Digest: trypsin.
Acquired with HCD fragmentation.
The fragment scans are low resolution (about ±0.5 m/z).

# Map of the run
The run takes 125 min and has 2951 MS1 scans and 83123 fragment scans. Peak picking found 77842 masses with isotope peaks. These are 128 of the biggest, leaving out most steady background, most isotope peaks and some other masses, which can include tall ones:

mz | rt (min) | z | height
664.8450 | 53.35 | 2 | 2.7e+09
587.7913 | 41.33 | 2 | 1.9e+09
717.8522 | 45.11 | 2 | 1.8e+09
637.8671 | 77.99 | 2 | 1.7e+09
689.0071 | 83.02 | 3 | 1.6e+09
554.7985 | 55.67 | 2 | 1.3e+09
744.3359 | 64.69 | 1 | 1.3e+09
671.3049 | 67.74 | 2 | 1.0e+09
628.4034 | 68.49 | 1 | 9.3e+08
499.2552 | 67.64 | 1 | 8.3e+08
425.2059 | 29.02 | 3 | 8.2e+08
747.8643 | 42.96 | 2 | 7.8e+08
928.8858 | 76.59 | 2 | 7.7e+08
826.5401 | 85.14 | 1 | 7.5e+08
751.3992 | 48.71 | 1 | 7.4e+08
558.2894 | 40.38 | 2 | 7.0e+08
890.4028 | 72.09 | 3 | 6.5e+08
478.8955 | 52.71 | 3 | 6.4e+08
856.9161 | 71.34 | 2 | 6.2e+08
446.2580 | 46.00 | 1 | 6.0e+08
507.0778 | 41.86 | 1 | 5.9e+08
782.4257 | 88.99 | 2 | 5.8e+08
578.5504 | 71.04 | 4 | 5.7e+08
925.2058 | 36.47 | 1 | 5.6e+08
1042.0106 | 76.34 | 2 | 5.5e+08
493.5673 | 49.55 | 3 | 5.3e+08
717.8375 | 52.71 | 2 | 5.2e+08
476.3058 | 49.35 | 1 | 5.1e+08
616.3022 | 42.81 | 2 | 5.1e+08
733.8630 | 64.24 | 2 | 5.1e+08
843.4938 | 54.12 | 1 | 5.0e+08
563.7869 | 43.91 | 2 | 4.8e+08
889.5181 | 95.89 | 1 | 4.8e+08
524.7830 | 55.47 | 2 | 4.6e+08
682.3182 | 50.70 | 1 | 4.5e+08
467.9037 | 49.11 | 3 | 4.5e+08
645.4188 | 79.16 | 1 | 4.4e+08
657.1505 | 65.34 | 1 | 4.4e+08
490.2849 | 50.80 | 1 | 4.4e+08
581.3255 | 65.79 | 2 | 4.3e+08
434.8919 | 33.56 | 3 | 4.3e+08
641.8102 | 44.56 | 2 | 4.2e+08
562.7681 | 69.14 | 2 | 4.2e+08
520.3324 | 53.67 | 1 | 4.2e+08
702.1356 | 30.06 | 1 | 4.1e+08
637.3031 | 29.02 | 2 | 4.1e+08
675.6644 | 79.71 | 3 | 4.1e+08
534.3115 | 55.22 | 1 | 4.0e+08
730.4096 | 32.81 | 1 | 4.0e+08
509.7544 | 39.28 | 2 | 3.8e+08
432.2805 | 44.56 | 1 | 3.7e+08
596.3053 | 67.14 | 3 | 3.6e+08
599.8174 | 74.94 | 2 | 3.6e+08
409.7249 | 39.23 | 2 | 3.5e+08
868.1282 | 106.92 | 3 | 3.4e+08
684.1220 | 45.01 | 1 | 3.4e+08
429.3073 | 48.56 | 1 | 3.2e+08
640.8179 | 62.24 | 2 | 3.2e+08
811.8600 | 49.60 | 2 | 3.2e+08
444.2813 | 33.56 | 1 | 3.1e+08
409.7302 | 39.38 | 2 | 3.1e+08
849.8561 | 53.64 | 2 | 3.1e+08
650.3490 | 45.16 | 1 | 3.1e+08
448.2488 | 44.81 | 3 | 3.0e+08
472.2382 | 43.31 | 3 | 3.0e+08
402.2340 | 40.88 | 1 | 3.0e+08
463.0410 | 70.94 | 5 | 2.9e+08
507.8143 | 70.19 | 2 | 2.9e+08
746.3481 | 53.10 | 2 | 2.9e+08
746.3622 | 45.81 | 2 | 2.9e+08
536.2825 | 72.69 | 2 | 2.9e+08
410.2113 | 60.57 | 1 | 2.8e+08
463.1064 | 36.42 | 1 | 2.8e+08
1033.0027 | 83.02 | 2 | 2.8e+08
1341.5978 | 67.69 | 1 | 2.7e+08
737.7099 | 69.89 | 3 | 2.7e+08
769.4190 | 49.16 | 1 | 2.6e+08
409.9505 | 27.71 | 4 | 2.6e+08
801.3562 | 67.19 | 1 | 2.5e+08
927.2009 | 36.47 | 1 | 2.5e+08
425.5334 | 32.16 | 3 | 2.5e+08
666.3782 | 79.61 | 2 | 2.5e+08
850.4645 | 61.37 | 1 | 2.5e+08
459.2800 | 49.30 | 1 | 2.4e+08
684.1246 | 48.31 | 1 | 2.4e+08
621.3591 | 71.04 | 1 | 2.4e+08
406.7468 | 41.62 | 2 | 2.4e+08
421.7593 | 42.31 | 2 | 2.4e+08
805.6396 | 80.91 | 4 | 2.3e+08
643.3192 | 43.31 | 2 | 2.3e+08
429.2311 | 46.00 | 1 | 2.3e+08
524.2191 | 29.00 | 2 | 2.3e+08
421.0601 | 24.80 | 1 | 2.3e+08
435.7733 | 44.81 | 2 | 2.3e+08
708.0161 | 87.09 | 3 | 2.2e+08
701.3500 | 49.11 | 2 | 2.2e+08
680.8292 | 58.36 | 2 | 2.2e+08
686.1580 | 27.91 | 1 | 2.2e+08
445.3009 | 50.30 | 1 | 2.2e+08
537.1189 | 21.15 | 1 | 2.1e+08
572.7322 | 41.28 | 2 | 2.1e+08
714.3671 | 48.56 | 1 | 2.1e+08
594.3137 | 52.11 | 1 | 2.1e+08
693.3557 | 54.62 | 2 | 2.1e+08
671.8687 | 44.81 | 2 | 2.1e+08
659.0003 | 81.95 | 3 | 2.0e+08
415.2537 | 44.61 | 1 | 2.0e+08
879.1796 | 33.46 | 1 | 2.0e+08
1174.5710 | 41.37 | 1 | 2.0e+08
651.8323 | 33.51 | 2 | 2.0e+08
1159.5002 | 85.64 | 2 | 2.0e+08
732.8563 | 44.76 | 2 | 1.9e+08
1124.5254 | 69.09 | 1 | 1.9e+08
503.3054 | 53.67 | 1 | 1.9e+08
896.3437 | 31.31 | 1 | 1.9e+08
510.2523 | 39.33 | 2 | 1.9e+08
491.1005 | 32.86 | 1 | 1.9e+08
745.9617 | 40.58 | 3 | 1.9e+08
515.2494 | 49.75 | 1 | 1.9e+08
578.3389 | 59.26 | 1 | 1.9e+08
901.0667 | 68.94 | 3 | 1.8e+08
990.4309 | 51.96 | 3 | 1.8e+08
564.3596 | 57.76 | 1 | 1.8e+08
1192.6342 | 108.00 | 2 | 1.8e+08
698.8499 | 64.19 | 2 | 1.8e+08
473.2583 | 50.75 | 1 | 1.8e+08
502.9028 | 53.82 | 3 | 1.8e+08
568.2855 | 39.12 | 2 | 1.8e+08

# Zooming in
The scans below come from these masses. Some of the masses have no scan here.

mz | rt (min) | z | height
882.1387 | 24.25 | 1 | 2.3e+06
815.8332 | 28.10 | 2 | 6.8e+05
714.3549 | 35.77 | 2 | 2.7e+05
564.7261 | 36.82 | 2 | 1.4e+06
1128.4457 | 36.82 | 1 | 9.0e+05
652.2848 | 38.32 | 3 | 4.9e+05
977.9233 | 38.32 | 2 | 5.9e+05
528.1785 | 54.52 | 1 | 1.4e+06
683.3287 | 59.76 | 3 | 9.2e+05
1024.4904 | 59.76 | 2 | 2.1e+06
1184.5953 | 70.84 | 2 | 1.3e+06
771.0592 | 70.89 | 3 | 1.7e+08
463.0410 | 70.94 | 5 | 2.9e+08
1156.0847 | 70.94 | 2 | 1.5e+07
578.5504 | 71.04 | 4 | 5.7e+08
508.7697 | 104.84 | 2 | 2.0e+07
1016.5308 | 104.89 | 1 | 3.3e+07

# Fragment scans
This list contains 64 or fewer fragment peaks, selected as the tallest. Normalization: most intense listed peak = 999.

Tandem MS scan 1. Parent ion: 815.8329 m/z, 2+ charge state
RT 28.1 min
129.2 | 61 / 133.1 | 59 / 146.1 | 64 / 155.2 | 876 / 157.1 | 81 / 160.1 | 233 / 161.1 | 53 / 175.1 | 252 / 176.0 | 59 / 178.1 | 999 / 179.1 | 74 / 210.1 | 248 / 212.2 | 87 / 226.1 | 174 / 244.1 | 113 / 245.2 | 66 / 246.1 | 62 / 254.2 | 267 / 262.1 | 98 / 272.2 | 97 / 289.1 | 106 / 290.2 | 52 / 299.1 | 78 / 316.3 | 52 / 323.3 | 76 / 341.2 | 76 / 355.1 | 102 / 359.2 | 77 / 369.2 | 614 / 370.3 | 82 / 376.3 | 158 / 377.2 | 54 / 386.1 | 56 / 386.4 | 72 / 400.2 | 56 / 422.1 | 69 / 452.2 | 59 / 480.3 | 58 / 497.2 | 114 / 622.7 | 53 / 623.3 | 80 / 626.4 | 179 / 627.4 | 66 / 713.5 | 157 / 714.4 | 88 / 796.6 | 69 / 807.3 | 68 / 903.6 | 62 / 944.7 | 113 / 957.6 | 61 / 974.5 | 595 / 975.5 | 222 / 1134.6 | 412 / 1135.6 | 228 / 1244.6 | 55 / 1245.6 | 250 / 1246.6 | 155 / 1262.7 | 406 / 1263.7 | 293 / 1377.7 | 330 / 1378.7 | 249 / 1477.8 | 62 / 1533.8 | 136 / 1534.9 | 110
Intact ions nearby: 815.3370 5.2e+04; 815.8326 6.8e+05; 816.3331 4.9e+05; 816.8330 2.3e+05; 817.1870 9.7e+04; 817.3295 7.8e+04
Matches:
1. PGVDQC[Carbamidomethyl]C[Carbamidomethyl]TSSYSNR 99%
Peaks accounted for: [(175.1, "y1"), (289.1, "y2"), (376.3, "y3"), (626.4, "y5"), (713.5, "y6"), (974.5, "y8"), (1134.6, "y9"), (1262.7, "y10"), (1377.7, "y11"), (1533.8, "y13"), (155.2, "b2"), (254.2, "b3"), (369.2, "b4"), (497.2, "b5"), (157.1, "y1-H2O"), (272.2, "y2-NH3"), (359.2, "y3-NH3"), (796.6, "y7-H2O"), (957.6, "y8-NH3"), (1244.6, "y10-H2O"), (1245.6, "y10-NH3"), (480.3, "b5-NH3"), (226.1, "a3"), (341.2, "a4"), (370.3, "b4 13C"), (377.2, "y3 13C"), (627.4, "y5 13C"), (714.4, "y6 13C"), (975.5, "y8 13C"), (1135.6, "y9 13C"), (1246.6, "y10-NH3 13C"), (1263.7, "y10 13C"), (1378.7, "y11 13C"), (1534.9, "y13 13C")]

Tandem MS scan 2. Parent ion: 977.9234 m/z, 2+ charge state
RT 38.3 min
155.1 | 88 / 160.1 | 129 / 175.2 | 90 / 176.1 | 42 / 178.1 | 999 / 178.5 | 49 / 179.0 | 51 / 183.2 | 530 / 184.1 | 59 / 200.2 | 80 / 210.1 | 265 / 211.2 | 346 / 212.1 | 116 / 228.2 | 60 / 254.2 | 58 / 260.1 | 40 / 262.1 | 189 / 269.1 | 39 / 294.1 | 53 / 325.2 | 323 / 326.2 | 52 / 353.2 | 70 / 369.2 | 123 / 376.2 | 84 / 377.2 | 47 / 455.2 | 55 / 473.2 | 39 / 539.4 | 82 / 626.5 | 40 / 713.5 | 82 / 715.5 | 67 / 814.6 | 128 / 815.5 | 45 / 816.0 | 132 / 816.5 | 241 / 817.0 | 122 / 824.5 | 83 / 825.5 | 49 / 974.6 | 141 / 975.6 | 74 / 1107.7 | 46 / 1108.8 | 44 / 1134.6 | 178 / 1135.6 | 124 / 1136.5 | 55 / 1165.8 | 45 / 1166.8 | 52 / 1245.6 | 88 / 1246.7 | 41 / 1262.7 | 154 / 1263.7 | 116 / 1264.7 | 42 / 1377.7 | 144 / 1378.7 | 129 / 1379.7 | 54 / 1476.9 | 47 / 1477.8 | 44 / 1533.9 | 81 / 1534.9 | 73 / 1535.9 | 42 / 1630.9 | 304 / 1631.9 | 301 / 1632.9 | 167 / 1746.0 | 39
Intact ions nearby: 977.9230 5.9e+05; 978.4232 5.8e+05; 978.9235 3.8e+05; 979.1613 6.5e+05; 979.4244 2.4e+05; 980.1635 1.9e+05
Compared with scan 1, the neutral mass is about 324.18 Da heavier. Shared peaks include scan 1's y3, y5, y6, y8, y9, y10, y11 and y13.
Matches:
1. PINPGVDQC[Carbamidomethyl]C[Carbamidomethyl]TSSYSNR 99%
Peaks accounted for: [(175.2, "y1"), (376.2, "y3"), (539.4, "y4"), (626.5, "y5"), (713.5, "y6"), (814.6, "y7"), (974.6, "y8"), (1134.6, "y9"), (1262.7, "y10"), (1377.7, "y11"), (1476.9, "y12"), (1533.9, "y13"), (1630.9, "y14"), (816.0, "y14^2+"), (211.2, "b2"), (325.2, "b3"), (1245.6, "y10-NH3"), (183.2, "a2"), (815.5, "y7 13C"), (975.6, "y8 13C"), (1135.6, "y9 13C"), (1246.7, "y10-NH3 13C"), (1263.7, "y10 13C"), (1378.7, "y11 13C"), (1477.8, "y12 13C"), (1534.9, "y13 13C"), (1631.9, "y14 13C")]

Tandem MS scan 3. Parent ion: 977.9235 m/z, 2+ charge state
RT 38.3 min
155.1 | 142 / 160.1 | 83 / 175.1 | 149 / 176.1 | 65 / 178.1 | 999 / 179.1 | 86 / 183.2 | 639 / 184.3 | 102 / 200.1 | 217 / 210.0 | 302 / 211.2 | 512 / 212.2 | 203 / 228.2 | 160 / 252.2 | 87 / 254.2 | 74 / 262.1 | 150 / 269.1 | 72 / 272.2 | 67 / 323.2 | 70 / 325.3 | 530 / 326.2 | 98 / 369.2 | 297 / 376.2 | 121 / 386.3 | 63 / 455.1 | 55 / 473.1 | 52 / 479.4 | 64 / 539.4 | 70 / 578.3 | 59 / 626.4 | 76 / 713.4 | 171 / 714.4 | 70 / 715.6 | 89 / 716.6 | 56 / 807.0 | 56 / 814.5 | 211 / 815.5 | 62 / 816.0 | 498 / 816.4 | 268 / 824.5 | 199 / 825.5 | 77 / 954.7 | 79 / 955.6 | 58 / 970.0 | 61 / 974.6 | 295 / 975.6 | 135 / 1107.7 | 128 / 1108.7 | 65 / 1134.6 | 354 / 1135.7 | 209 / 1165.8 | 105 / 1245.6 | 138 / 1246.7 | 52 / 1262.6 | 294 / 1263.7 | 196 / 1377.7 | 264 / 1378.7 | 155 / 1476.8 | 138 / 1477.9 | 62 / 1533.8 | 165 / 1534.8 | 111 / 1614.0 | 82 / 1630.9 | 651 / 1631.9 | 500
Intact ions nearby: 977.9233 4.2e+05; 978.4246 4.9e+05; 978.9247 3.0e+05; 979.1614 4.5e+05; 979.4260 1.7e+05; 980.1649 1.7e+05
Same precursor as scan 2 and at about the same time. Shared peaks include scan 2's y8, y9, y10, y11, y12, y13, y14 and y14^2+.
Matches:
1. PINPGVDQC[Carbamidomethyl]C[Carbamidomethyl]TSSYSNR 99%
Peaks accounted for: [(175.1, "y1"), (376.2, "y3"), (539.4, "y4"), (626.4, "y5"), (713.4, "y6"), (814.5, "y7"), (974.6, "y8"), (1134.6, "y9"), (1262.6, "y10"), (1377.7, "y11"), (1476.8, "y12"), (1533.8, "y13"), (1630.9, "y14"), (816.0, "y14^2+"), (211.2, "b2"), (325.3, "b3"), (479.4, "b5"), (578.3, "b6"), (272.2, "y2-NH3"), (1245.6, "y10-NH3"), (807.0, "y14-H2O^2+"), (183.2, "a2"), (714.4, "y6 13C"), (815.5, "y7 13C"), (975.6, "y8 13C"), (1135.7, "y9 13C"), (1246.7, "y10-NH3 13C"), (1263.7, "y10 13C"), (1378.7, "y11 13C"), (1477.9, "y12 13C"), (1534.8, "y13 13C"), (1631.9, "y14 13C")]

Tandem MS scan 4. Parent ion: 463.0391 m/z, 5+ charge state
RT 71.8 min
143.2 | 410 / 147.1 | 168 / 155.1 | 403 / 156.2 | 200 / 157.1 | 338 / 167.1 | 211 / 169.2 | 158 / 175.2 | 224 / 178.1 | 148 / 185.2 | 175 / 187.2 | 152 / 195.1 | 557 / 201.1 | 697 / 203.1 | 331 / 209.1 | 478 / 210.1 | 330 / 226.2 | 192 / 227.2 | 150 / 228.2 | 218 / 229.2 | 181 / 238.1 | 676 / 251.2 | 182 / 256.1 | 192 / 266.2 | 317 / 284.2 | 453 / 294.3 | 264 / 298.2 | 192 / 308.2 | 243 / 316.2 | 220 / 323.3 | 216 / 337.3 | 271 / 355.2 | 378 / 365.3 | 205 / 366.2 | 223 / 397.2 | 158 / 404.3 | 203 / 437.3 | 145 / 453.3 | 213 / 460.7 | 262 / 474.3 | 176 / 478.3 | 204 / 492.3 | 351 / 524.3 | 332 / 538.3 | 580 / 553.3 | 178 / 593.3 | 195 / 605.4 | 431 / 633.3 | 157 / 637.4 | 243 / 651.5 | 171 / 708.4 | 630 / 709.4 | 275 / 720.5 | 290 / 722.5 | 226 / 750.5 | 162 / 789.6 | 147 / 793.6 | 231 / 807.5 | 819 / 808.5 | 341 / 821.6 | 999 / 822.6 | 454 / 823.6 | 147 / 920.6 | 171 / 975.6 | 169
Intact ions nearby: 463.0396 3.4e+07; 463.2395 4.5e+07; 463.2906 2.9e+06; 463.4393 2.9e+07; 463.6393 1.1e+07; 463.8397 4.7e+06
Matches:
1. AVGHLDDLPGTLSDLSDLHAHK 99%
Peaks accounted for: [(147.1, "y1"), (284.2, "y2"), (355.2, "y3"), (492.3, "y4"), (605.4, "y5"), (720.5, "y6"), (807.5, "y7"), (404.3, "y7^2+"), (920.6, "y8"), (228.2, "b3"), (365.3, "b4"), (478.3, "b5"), (593.3, "b6"), (708.4, "b7"), (821.6, "b8"), (975.6, "b10"), (266.2, "y2-H2O"), (474.3, "y4-H2O"), (143.2, "a2"), (337.3, "y3-H2O or a4"), (709.4, "b7 13C"), (808.5, "y7 13C"), (822.6, "b8 13C")]

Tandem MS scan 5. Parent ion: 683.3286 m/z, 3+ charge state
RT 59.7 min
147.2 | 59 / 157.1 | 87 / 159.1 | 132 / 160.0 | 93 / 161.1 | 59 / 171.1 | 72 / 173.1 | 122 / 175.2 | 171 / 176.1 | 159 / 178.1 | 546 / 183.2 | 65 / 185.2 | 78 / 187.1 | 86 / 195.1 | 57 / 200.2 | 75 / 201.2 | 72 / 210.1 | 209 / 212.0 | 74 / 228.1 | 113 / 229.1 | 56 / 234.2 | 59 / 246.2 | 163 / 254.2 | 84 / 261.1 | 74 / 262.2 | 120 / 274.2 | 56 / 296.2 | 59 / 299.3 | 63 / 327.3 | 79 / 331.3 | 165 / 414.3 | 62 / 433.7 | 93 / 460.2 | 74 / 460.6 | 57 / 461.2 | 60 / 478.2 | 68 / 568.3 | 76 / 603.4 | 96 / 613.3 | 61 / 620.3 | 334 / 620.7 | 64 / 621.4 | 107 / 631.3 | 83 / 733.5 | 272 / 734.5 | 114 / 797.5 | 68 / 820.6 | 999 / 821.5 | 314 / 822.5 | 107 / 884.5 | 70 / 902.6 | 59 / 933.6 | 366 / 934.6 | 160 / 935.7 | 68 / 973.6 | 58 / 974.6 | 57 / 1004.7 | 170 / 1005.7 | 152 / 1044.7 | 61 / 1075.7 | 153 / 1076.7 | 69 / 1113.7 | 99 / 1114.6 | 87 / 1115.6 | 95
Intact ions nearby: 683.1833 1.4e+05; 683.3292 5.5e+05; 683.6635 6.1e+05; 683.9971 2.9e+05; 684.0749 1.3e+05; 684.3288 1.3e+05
Matches:
1. SGTVNGDPSSAAALSLC[Carbamidomethyl]EGVR 99%
Peaks accounted for: [(175.2, "y1"), (274.2, "y2"), (331.3, "y3"), (460.2, "y4"), (620.3, "y5"), (733.5, "y6"), (820.6, "y7"), (933.6, "y8"), (1004.7, "y9"), (1075.7, "y10"), (246.2, "b3"), (631.3, "b7"), (902.6, "b10"), (973.6, "b11"), (1044.7, "b12"), (1115.6, "b13"), (228.1, "b3-H2O"), (327.3, "b4-H2O"), (613.3, "b7-H2O"), (797.5, "b9-H2O"), (884.5, "b10-H2O"), (603.4, "y5-NH3 or a7"), (734.5, "y6 13C"), (821.5, "y7 13C"), (934.6, "y8 13C"), (1076.7, "y10 13C")]

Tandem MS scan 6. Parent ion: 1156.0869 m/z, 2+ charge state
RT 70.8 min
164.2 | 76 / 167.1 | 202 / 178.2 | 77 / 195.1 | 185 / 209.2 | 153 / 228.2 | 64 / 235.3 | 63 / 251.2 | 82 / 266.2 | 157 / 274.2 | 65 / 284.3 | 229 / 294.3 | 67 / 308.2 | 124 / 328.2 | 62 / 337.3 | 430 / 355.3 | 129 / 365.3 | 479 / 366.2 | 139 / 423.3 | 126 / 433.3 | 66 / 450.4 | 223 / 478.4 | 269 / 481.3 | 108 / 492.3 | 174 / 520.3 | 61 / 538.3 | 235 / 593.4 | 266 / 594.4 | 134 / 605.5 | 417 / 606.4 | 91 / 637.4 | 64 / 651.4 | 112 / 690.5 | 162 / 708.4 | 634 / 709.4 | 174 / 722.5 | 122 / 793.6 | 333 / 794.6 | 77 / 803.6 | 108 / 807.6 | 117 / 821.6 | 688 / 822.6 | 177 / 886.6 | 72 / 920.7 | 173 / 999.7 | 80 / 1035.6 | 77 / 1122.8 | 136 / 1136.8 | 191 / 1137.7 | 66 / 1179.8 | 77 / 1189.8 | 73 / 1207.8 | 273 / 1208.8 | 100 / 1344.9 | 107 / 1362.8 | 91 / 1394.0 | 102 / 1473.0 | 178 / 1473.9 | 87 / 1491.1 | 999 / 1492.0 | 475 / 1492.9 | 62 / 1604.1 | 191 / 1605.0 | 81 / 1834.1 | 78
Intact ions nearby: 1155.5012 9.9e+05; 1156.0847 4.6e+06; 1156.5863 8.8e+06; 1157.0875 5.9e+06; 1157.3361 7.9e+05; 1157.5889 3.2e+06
Same neutral mass as scan 4, at another charge. Shared peaks include that scan's b7, b8, y2, y3, y4, y5, y7 and y8.
Matches:
1. AVGHLDDLPGTLSDLSDLHAHK 99%
Peaks accounted for: [(284.3, "y2"), (355.3, "y3"), (492.3, "y4"), (605.5, "y5"), (807.6, "y7"), (920.7, "y8"), (1035.6, "y9"), (1122.8, "y10"), (1394.0, "y13"), (1491.1, "y14"), (1604.1, "y15"), (1834.1, "y17"), (228.2, "b3"), (365.3, "b4"), (478.4, "b5"), (593.4, "b6"), (708.4, "b7"), (821.6, "b8"), (1189.8, "b12"), (266.2, "y2-H2O"), (690.5, "b7-H2O"), (803.6, "b8-H2O"), (450.4, "a5"), (337.3, "y3-H2O or a4"), (793.6, "a8 or y15-H2O^2+"), (366.2, "b4 13C"), (594.4, "b6 13C"), (606.4, "y5 13C"), (709.4, "b7 13C"), (822.6, "b8 13C"), (1492.0, "y14 13C"), (1605.0, "y15 13C")]

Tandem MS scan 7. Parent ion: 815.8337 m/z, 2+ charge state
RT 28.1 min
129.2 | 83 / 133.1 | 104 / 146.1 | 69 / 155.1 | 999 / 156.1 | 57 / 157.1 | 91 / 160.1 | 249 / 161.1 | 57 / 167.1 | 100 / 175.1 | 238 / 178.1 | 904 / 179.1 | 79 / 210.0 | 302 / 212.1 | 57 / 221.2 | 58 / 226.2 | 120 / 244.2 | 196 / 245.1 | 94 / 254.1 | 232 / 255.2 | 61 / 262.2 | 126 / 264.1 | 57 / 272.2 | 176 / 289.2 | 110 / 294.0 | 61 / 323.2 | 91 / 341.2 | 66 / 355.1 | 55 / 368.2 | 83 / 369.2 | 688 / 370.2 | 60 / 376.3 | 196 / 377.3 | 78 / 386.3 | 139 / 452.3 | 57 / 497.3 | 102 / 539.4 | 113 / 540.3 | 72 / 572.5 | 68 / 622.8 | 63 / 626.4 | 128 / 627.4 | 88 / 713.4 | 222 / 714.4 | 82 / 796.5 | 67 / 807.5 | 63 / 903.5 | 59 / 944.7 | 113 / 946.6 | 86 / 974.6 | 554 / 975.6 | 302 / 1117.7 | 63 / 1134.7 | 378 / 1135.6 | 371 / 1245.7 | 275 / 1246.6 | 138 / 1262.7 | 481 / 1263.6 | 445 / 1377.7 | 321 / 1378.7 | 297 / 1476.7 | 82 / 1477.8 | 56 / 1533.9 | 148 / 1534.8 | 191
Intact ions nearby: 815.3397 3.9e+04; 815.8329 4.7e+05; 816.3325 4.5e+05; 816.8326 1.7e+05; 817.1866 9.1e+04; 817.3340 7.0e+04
Same precursor as scan 1 and at about the same time. Recurring here: that scan's y3, y5, y6, y8, y9, y10, y11 and y13.
Matches:
1. PGVDQC[Carbamidomethyl]C[Carbamidomethyl]TSSYSNR 99%
Peaks accounted for: [(175.1, "y1"), (289.2, "y2"), (376.3, "y3"), (539.4, "y4"), (626.4, "y5"), (713.4, "y6"), (974.6, "y8"), (1134.7, "y9"), (1262.7, "y10"), (1377.7, "y11"), (1476.7, "y12"), (1533.9, "y13"), (155.1, "b2"), (254.1, "b3"), (369.2, "b4"), (497.3, "b5"), (157.1, "y1-H2O"), (272.2, "y2-NH3"), (796.5, "y7-H2O"), (1117.7, "y9-NH3"), (1245.7, "y10-NH3"), (622.8, "y10-H2O^2+"), (226.2, "a3"), (341.2, "a4"), (370.2, "b4 13C"), (714.4, "y6 13C"), (975.6, "y8 13C"), (1246.6, "y10-NH3 13C"), (1263.6, "y10 13C"), (1378.7, "y11 13C"), (1477.8, "y12 13C")]

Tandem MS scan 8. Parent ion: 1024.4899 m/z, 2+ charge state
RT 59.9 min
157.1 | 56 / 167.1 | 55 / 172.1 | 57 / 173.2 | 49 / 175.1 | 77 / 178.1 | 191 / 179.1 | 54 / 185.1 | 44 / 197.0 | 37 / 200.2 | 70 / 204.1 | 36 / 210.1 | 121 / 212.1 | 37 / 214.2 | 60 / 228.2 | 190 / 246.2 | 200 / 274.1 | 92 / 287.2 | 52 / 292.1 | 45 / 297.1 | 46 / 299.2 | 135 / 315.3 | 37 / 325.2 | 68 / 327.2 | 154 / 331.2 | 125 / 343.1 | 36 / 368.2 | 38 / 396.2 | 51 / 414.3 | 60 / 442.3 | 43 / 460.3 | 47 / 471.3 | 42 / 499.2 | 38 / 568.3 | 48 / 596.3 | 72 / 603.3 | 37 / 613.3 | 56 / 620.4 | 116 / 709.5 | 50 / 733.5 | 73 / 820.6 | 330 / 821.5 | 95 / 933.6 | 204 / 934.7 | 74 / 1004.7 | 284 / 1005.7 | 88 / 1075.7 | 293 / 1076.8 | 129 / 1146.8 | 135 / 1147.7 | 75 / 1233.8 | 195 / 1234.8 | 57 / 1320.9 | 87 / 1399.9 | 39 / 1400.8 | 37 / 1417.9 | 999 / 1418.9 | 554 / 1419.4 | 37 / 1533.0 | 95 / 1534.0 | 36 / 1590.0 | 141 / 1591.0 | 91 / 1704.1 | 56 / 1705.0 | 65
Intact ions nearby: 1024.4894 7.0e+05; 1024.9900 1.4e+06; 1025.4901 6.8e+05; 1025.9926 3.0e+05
Same neutral mass as scan 5, at another charge and at about the same time. Shared peaks include that scan's y3, y4, y5, y6, y7, y8, y9 and y10.
Matches:
1. SGTVNGDPSSAAALSLC[Carbamidomethyl]EGVR 99%
Peaks accounted for: [(175.1, "y1"), (274.1, "y2"), (331.2, "y3"), (460.3, "y4"), (620.4, "y5"), (733.5, "y6"), (820.6, "y7"), (933.6, "y8"), (1004.7, "y9"), (1075.7, "y10"), (1146.8, "y11"), (1233.8, "y12"), (1320.9, "y13"), (1417.9, "y14"), (709.5, "y14^2+"), (1533.0, "y15"), (1590.0, "y16"), (1704.1, "y17"), (246.2, "b3"), (157.1, "y1-H2O"), (1399.9, "y14-H2O"), (228.2, "b3-H2O"), (327.2, "b4-H2O"), (499.2, "b6-NH3"), (613.3, "b7-H2O"), (821.5, "y7 13C"), (934.7, "y8 13C"), (1005.7, "y9 13C"), (1076.8, "y10 13C"), (1147.7, "y11 13C"), (1234.8, "y12 13C"), (1418.9, "y14 13C"), (1534.0, "y15 13C"), (1591.0, "y16 13C"), (1705.0, "y17 13C")]

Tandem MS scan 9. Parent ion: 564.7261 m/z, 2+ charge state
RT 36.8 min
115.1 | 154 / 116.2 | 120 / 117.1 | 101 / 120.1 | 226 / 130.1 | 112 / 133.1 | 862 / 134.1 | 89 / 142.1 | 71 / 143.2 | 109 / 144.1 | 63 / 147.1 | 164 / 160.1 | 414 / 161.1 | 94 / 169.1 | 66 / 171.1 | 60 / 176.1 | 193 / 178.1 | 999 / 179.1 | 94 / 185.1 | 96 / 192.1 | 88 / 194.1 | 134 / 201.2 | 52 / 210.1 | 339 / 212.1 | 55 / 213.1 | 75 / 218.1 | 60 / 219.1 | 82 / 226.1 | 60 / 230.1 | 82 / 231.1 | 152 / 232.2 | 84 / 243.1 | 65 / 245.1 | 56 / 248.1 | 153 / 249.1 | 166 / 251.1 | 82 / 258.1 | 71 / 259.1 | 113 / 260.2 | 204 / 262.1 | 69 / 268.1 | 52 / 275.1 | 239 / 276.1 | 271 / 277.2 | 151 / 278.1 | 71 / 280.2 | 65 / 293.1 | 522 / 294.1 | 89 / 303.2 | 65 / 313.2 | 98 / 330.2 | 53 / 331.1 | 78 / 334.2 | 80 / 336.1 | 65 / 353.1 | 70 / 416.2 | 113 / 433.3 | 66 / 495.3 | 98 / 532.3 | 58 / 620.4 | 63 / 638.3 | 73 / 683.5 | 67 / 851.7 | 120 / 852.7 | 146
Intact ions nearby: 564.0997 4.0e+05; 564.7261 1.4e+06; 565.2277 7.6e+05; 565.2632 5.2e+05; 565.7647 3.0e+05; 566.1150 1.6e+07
Matches:
1. FEGSGC[Carbamidomethyl]VVC[Carbamidomethyl]N 99%
Peaks accounted for: [(133.1, "y1"), (293.1, "y2"), (334.2, "b3"), (638.3, "b6"), (115.1, "y1-H2O"), (275.1, "y2-H2O"), (276.1, "y2-NH3"), (259.1, "b2-H2O"), (620.4, "b6-H2O"), (249.1, "a2")]

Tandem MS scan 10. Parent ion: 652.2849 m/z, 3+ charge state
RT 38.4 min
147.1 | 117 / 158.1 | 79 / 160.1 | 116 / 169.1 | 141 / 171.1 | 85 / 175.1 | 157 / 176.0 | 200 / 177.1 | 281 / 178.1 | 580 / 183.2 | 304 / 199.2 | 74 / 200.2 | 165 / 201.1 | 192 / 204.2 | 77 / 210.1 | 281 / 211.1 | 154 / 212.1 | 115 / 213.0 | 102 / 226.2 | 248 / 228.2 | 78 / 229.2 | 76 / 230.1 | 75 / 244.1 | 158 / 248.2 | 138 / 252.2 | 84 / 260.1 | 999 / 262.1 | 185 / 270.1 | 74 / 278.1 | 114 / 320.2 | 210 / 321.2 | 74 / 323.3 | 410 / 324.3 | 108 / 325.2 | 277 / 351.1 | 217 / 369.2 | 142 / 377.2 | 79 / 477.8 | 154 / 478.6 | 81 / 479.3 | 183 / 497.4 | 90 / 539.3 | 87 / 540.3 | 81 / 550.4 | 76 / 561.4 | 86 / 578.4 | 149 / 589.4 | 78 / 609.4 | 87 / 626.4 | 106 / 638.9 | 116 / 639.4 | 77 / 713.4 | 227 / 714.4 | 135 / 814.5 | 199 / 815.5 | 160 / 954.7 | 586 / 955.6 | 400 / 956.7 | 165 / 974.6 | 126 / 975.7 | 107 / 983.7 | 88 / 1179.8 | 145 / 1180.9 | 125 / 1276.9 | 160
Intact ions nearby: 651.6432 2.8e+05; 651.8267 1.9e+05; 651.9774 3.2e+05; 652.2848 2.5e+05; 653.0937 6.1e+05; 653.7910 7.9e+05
The same neutral mass as scan 3, at another charge and at about the same time. Shared peaks include that scan's b5, b6, y1, y4, y5, y6, y7 and y8.
Matches:
1. PINPGVDQC[Carbamidomethyl]C[Carbamidomethyl]TSSYSNR 99%
Peaks accounted for: [(175.1, "y1"), (539.3, "y4"), (270.1, "y4^2+"), (626.4, "y5"), (713.4, "y6"), (814.5, "y7"), (974.6, "y8"), (325.2, "b3"), (479.3, "b5"), (578.4, "b6"), (158.1, "y1-NH3"), (561.4, "b6-NH3"), (183.2, "a2"), (550.4, "a6"), (714.4, "y6 13C")]

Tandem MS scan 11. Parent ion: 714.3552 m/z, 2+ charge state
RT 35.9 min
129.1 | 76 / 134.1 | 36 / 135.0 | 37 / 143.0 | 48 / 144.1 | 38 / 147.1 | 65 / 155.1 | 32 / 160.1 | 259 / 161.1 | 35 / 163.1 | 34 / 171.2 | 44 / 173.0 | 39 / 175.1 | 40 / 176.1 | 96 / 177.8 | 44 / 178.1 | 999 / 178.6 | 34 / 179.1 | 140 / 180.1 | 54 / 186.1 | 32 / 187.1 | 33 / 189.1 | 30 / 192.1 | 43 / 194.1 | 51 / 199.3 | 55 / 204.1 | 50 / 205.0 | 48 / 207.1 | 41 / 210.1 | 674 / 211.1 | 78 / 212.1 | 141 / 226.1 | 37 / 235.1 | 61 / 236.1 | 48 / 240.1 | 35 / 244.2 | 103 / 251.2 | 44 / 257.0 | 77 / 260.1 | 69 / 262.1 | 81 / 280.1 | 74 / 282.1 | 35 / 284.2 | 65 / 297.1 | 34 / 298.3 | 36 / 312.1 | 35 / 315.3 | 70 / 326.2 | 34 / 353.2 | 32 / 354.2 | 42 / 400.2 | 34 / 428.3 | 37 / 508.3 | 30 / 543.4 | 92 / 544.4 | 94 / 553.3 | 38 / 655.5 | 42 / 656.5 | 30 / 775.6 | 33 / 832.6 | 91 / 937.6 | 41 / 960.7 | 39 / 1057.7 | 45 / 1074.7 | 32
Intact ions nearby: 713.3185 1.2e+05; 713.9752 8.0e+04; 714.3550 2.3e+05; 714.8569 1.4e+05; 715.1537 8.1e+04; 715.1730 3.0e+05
Matches:
1. QGAGGPGAGGFGAQAPK 90%
Peaks accounted for: [(147.1, "y1"), (244.2, "y2"), (315.3, "y3"), (775.6, "y8"), (832.6, "y9"), (1057.7, "y12"), (186.1, "b2"), (226.1, "y2-H2O"), (298.3, "y3-NH3"), (553.3, "y6-H2O"), (240.1, "b3-NH3"), (353.2, "b5-H2O"), (354.2, "b5-NH3"), (508.3, "b7-NH3")]

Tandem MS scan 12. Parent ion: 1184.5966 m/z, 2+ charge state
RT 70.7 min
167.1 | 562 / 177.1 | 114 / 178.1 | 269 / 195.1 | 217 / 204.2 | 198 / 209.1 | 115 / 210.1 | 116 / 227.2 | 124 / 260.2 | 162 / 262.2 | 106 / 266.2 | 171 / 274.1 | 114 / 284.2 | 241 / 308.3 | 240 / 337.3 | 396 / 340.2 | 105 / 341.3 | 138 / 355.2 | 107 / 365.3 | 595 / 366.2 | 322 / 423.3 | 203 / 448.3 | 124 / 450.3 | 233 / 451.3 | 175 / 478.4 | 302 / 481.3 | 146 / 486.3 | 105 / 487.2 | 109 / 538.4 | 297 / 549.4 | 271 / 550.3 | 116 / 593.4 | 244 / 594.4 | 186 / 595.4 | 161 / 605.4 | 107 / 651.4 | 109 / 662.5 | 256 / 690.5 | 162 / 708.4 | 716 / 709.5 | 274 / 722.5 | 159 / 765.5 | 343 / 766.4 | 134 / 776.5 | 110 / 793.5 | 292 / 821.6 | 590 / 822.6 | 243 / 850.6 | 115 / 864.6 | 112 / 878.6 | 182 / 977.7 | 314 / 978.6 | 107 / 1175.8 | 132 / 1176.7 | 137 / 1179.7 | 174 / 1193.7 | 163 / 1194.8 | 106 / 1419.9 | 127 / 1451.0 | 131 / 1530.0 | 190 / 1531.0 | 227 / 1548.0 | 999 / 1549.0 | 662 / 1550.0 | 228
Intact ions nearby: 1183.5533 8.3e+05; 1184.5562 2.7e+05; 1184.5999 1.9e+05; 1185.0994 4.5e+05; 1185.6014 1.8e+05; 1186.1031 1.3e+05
Compared with scan 6, the neutral mass is about 57.02 Da heavier. Shared peaks include scan 6's b4, b5, b6, b7, b8, y2 and y3. Shifted by that mass: scan 6's y4 to 549.4, y5 to 662.5, y7 to 864.6, y8 to 977.7, y10 to 1179.7.
Matches:
1. AVGHLDDLPGTLSDLSDLH[Carbamidomethyl]AHK 70%
Peaks accounted for: [(284.2, "y2"), (355.2, "y3"), (549.4, "y4"), (662.5, "y5"), (864.6, "y7"), (977.7, "y8"), (1179.7, "y10"), (1451.0, "y13"), (1548.0, "y14"), (365.3, "b4"), (478.4, "b5"), (593.4, "b6"), (708.4, "b7"), (821.6, "b8"), (765.5, "y14-H2O^2+"), (690.5, "b7-H2O"), (450.3, "a5"), (793.5, "a8"), (337.3, "y3-H2O or a4"), (1175.8, "precursor-H2O^2+"), (550.3, "y4 13C"), (709.5, "b7 13C"), (822.6, "b8 13C"), (978.6, "y8 13C"), (1549.0, "y14 13C")]

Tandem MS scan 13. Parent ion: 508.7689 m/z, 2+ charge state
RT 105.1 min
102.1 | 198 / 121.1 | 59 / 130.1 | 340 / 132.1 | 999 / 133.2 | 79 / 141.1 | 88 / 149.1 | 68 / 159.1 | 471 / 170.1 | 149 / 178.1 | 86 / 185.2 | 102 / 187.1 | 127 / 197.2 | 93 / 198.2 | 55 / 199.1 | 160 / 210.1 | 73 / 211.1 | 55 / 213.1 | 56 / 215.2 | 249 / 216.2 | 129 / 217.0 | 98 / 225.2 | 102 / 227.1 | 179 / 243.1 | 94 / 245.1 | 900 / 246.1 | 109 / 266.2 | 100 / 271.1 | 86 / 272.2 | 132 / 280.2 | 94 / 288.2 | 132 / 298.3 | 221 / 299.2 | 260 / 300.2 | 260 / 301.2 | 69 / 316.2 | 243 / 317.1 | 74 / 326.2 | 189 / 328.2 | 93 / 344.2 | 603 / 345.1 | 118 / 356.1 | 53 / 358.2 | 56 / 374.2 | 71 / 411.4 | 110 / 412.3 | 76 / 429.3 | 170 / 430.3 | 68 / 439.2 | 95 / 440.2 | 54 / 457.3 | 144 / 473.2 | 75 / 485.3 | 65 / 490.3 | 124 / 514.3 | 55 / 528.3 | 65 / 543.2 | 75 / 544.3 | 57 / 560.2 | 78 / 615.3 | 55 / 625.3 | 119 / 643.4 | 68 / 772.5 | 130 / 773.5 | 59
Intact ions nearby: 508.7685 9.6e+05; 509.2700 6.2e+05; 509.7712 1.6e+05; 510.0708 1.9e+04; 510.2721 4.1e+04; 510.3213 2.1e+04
Matches:
1. EDVIWELL 99%
Peaks accounted for: [(132.1, "y1"), (374.2, "y3"), (772.5, "y6"), (245.1, "b2"), (344.2, "b3"), (457.3, "b4"), (643.4, "b5"), (227.1, "b2-H2O"), (326.2, "b3-H2O"), (439.2, "b4-H2O"), (625.3, "b5-H2O"), (102.1, "a1"), (316.2, "a3"), (429.3, "a4"), (159.1, "Imm-W"), (773.5, "y6 13C")]

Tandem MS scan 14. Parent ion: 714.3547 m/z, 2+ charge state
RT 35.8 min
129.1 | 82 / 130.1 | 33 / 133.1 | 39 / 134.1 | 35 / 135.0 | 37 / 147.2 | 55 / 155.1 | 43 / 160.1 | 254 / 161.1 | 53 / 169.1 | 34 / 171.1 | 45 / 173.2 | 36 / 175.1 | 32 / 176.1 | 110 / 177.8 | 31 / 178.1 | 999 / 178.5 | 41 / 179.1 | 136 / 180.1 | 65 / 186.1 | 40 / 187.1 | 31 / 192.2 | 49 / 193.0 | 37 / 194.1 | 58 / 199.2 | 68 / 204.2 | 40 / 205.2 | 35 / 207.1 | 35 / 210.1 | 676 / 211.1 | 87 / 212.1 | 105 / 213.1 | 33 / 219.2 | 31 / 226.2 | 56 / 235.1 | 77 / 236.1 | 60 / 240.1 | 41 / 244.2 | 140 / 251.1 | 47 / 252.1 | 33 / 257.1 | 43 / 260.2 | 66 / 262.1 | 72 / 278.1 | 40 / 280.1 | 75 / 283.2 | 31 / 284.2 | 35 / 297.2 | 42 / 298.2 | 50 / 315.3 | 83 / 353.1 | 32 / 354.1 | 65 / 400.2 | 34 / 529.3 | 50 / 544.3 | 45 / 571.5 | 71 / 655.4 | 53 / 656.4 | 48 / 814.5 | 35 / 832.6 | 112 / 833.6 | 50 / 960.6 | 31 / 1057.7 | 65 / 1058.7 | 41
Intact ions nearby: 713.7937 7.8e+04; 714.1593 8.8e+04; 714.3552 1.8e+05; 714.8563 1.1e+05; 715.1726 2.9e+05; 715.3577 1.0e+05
Same precursor as scan 11 and at about the same time. The peaks in common include that scan's b2, y1, y2, y3, y9 and y12.
Matches:
1. QGAGGPGAGGFGAQAPK 90%
Peaks accounted for: [(147.2, "y1"), (244.2, "y2"), (315.3, "y3"), (571.5, "y6"), (832.6, "y9"), (960.6, "y11"), (1057.7, "y12"), (186.1, "b2"), (257.1, "b3"), (129.1, "y1-H2O"), (226.2, "y2-H2O"), (298.2, "y3-NH3"), (169.1, "b2-NH3"), (240.1, "b3-NH3"), (353.1, "b5-H2O"), (354.1, "b5-NH3"), (833.6, "y9 13C"), (1058.7, "y12 13C")]

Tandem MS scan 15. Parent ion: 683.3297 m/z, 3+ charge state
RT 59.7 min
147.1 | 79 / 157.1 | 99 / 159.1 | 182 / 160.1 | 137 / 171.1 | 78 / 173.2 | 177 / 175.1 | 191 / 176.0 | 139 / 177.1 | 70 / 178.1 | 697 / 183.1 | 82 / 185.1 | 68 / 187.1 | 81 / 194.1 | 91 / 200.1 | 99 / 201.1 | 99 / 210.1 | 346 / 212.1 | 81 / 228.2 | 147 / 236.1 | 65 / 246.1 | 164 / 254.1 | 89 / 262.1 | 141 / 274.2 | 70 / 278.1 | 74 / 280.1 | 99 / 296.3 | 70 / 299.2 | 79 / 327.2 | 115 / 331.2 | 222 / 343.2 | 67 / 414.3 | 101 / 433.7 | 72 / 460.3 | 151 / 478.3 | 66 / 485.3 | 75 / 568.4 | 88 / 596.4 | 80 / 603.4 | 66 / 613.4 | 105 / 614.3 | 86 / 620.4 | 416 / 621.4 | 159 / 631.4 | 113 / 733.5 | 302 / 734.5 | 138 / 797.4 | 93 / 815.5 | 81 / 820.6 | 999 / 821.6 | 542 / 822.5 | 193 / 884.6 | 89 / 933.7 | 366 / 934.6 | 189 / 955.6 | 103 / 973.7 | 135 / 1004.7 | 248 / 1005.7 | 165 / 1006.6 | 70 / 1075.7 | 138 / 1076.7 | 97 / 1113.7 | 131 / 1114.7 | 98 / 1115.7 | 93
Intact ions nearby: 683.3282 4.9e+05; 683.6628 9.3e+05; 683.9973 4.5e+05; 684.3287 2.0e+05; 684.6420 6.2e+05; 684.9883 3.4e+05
Same neutral mass as scan 8, in a different charge state and at about the same time. Shared peaks include scan 8's y3, y4, y5, y6, y7, y8, y9 and y10.
Matches:
1. SGTVNGDPSSAAALSLC[Carbamidomethyl]EGVR 99%
Peaks accounted for: [(175.1, "y1"), (274.2, "y2"), (331.2, "y3"), (460.3, "y4"), (620.4, "y5"), (733.5, "y6"), (820.6, "y7"), (933.7, "y8"), (1004.7, "y9"), (1075.7, "y10"), (246.1, "b3"), (631.4, "b7"), (815.5, "b9"), (973.7, "b11"), (228.2, "b3-H2O"), (327.2, "b4-H2O"), (613.4, "b7-H2O"), (797.4, "b9-H2O"), (955.6, "b11-H2O"), (478.3, "b11-H2O^2+"), (621.4, "y5 13C"), (734.5, "y6 13C"), (821.6, "y7 13C"), (934.6, "y8 13C"), (1005.7, "y9 13C"), (1076.7, "y10 13C")]

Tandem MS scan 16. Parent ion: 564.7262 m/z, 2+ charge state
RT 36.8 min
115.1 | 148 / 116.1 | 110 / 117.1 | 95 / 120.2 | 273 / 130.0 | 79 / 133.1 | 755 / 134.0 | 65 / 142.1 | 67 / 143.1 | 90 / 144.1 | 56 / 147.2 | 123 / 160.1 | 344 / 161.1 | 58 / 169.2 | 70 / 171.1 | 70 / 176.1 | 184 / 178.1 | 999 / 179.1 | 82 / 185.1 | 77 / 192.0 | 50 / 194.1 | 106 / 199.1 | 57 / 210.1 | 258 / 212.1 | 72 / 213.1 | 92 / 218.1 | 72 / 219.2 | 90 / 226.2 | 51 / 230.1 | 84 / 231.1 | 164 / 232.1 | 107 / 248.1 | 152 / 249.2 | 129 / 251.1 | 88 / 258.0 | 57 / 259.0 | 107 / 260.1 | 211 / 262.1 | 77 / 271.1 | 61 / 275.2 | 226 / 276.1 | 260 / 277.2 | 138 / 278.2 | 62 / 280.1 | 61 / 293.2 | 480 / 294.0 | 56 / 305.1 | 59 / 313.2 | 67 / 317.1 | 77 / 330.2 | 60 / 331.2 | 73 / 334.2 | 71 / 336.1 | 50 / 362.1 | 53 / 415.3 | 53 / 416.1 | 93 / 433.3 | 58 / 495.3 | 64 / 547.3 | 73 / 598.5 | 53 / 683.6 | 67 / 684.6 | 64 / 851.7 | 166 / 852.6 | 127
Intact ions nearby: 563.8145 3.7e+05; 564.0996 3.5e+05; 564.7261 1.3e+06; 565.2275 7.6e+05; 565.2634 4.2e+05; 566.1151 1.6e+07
The same precursor as scan 9 and at about the same time. The peaks in common include scan 9's b3, y1 and y2.
Matches:
1. FEGSGC[Carbamidomethyl]VVC[Carbamidomethyl]N 75%
Peaks accounted for: [(133.1, "y1"), (293.2, "y2"), (334.2, "b3"), (115.1, "y1-H2O"), (275.2, "y2-H2O"), (276.1, "y2-NH3"), (259.0, "b2-H2O")]

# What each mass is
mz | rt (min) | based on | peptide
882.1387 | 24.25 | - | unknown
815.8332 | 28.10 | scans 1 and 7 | PGVDQC[Carbamidomethyl]C[Carbamidomethyl]TSSYSNR
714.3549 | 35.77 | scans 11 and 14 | QGAGGPGAGGFGAQAPK
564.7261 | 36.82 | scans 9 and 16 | FEGSGC[Carbamidomethyl]VVC[Carbamidomethyl]N
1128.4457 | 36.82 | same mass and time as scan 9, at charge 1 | FEGSGC[Carbamidomethyl]VVC[Carbamidomethyl]N
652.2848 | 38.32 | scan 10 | PINPGVDQC[Carbamidomethyl]C[Carbamidomethyl]TSSYSNR
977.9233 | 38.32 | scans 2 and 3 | PINPGVDQC[Carbamidomethyl]C[Carbamidomethyl]TSSYSNR
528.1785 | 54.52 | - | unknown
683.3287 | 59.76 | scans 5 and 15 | SGTVNGDPSSAAALSLC[Carbamidomethyl]EGVR
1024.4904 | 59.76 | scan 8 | SGTVNGDPSSAAALSLC[Carbamidomethyl]EGVR
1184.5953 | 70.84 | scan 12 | AVGHLDDLPGTLSDLSDLH[Carbamidomethyl]AHK (uncertain)
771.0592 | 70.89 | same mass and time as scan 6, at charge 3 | AVGHLDDLPGTLSDLSDLHAHK
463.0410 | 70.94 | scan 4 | AVGHLDDLPGTLSDLSDLHAHK
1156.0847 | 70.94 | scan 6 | AVGHLDDLPGTLSDLSDLHAHK
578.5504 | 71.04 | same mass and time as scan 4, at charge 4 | AVGHLDDLPGTLSDLSDLHAHK
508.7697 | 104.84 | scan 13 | EDVIWELL
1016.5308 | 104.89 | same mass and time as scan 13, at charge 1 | EDVIWELL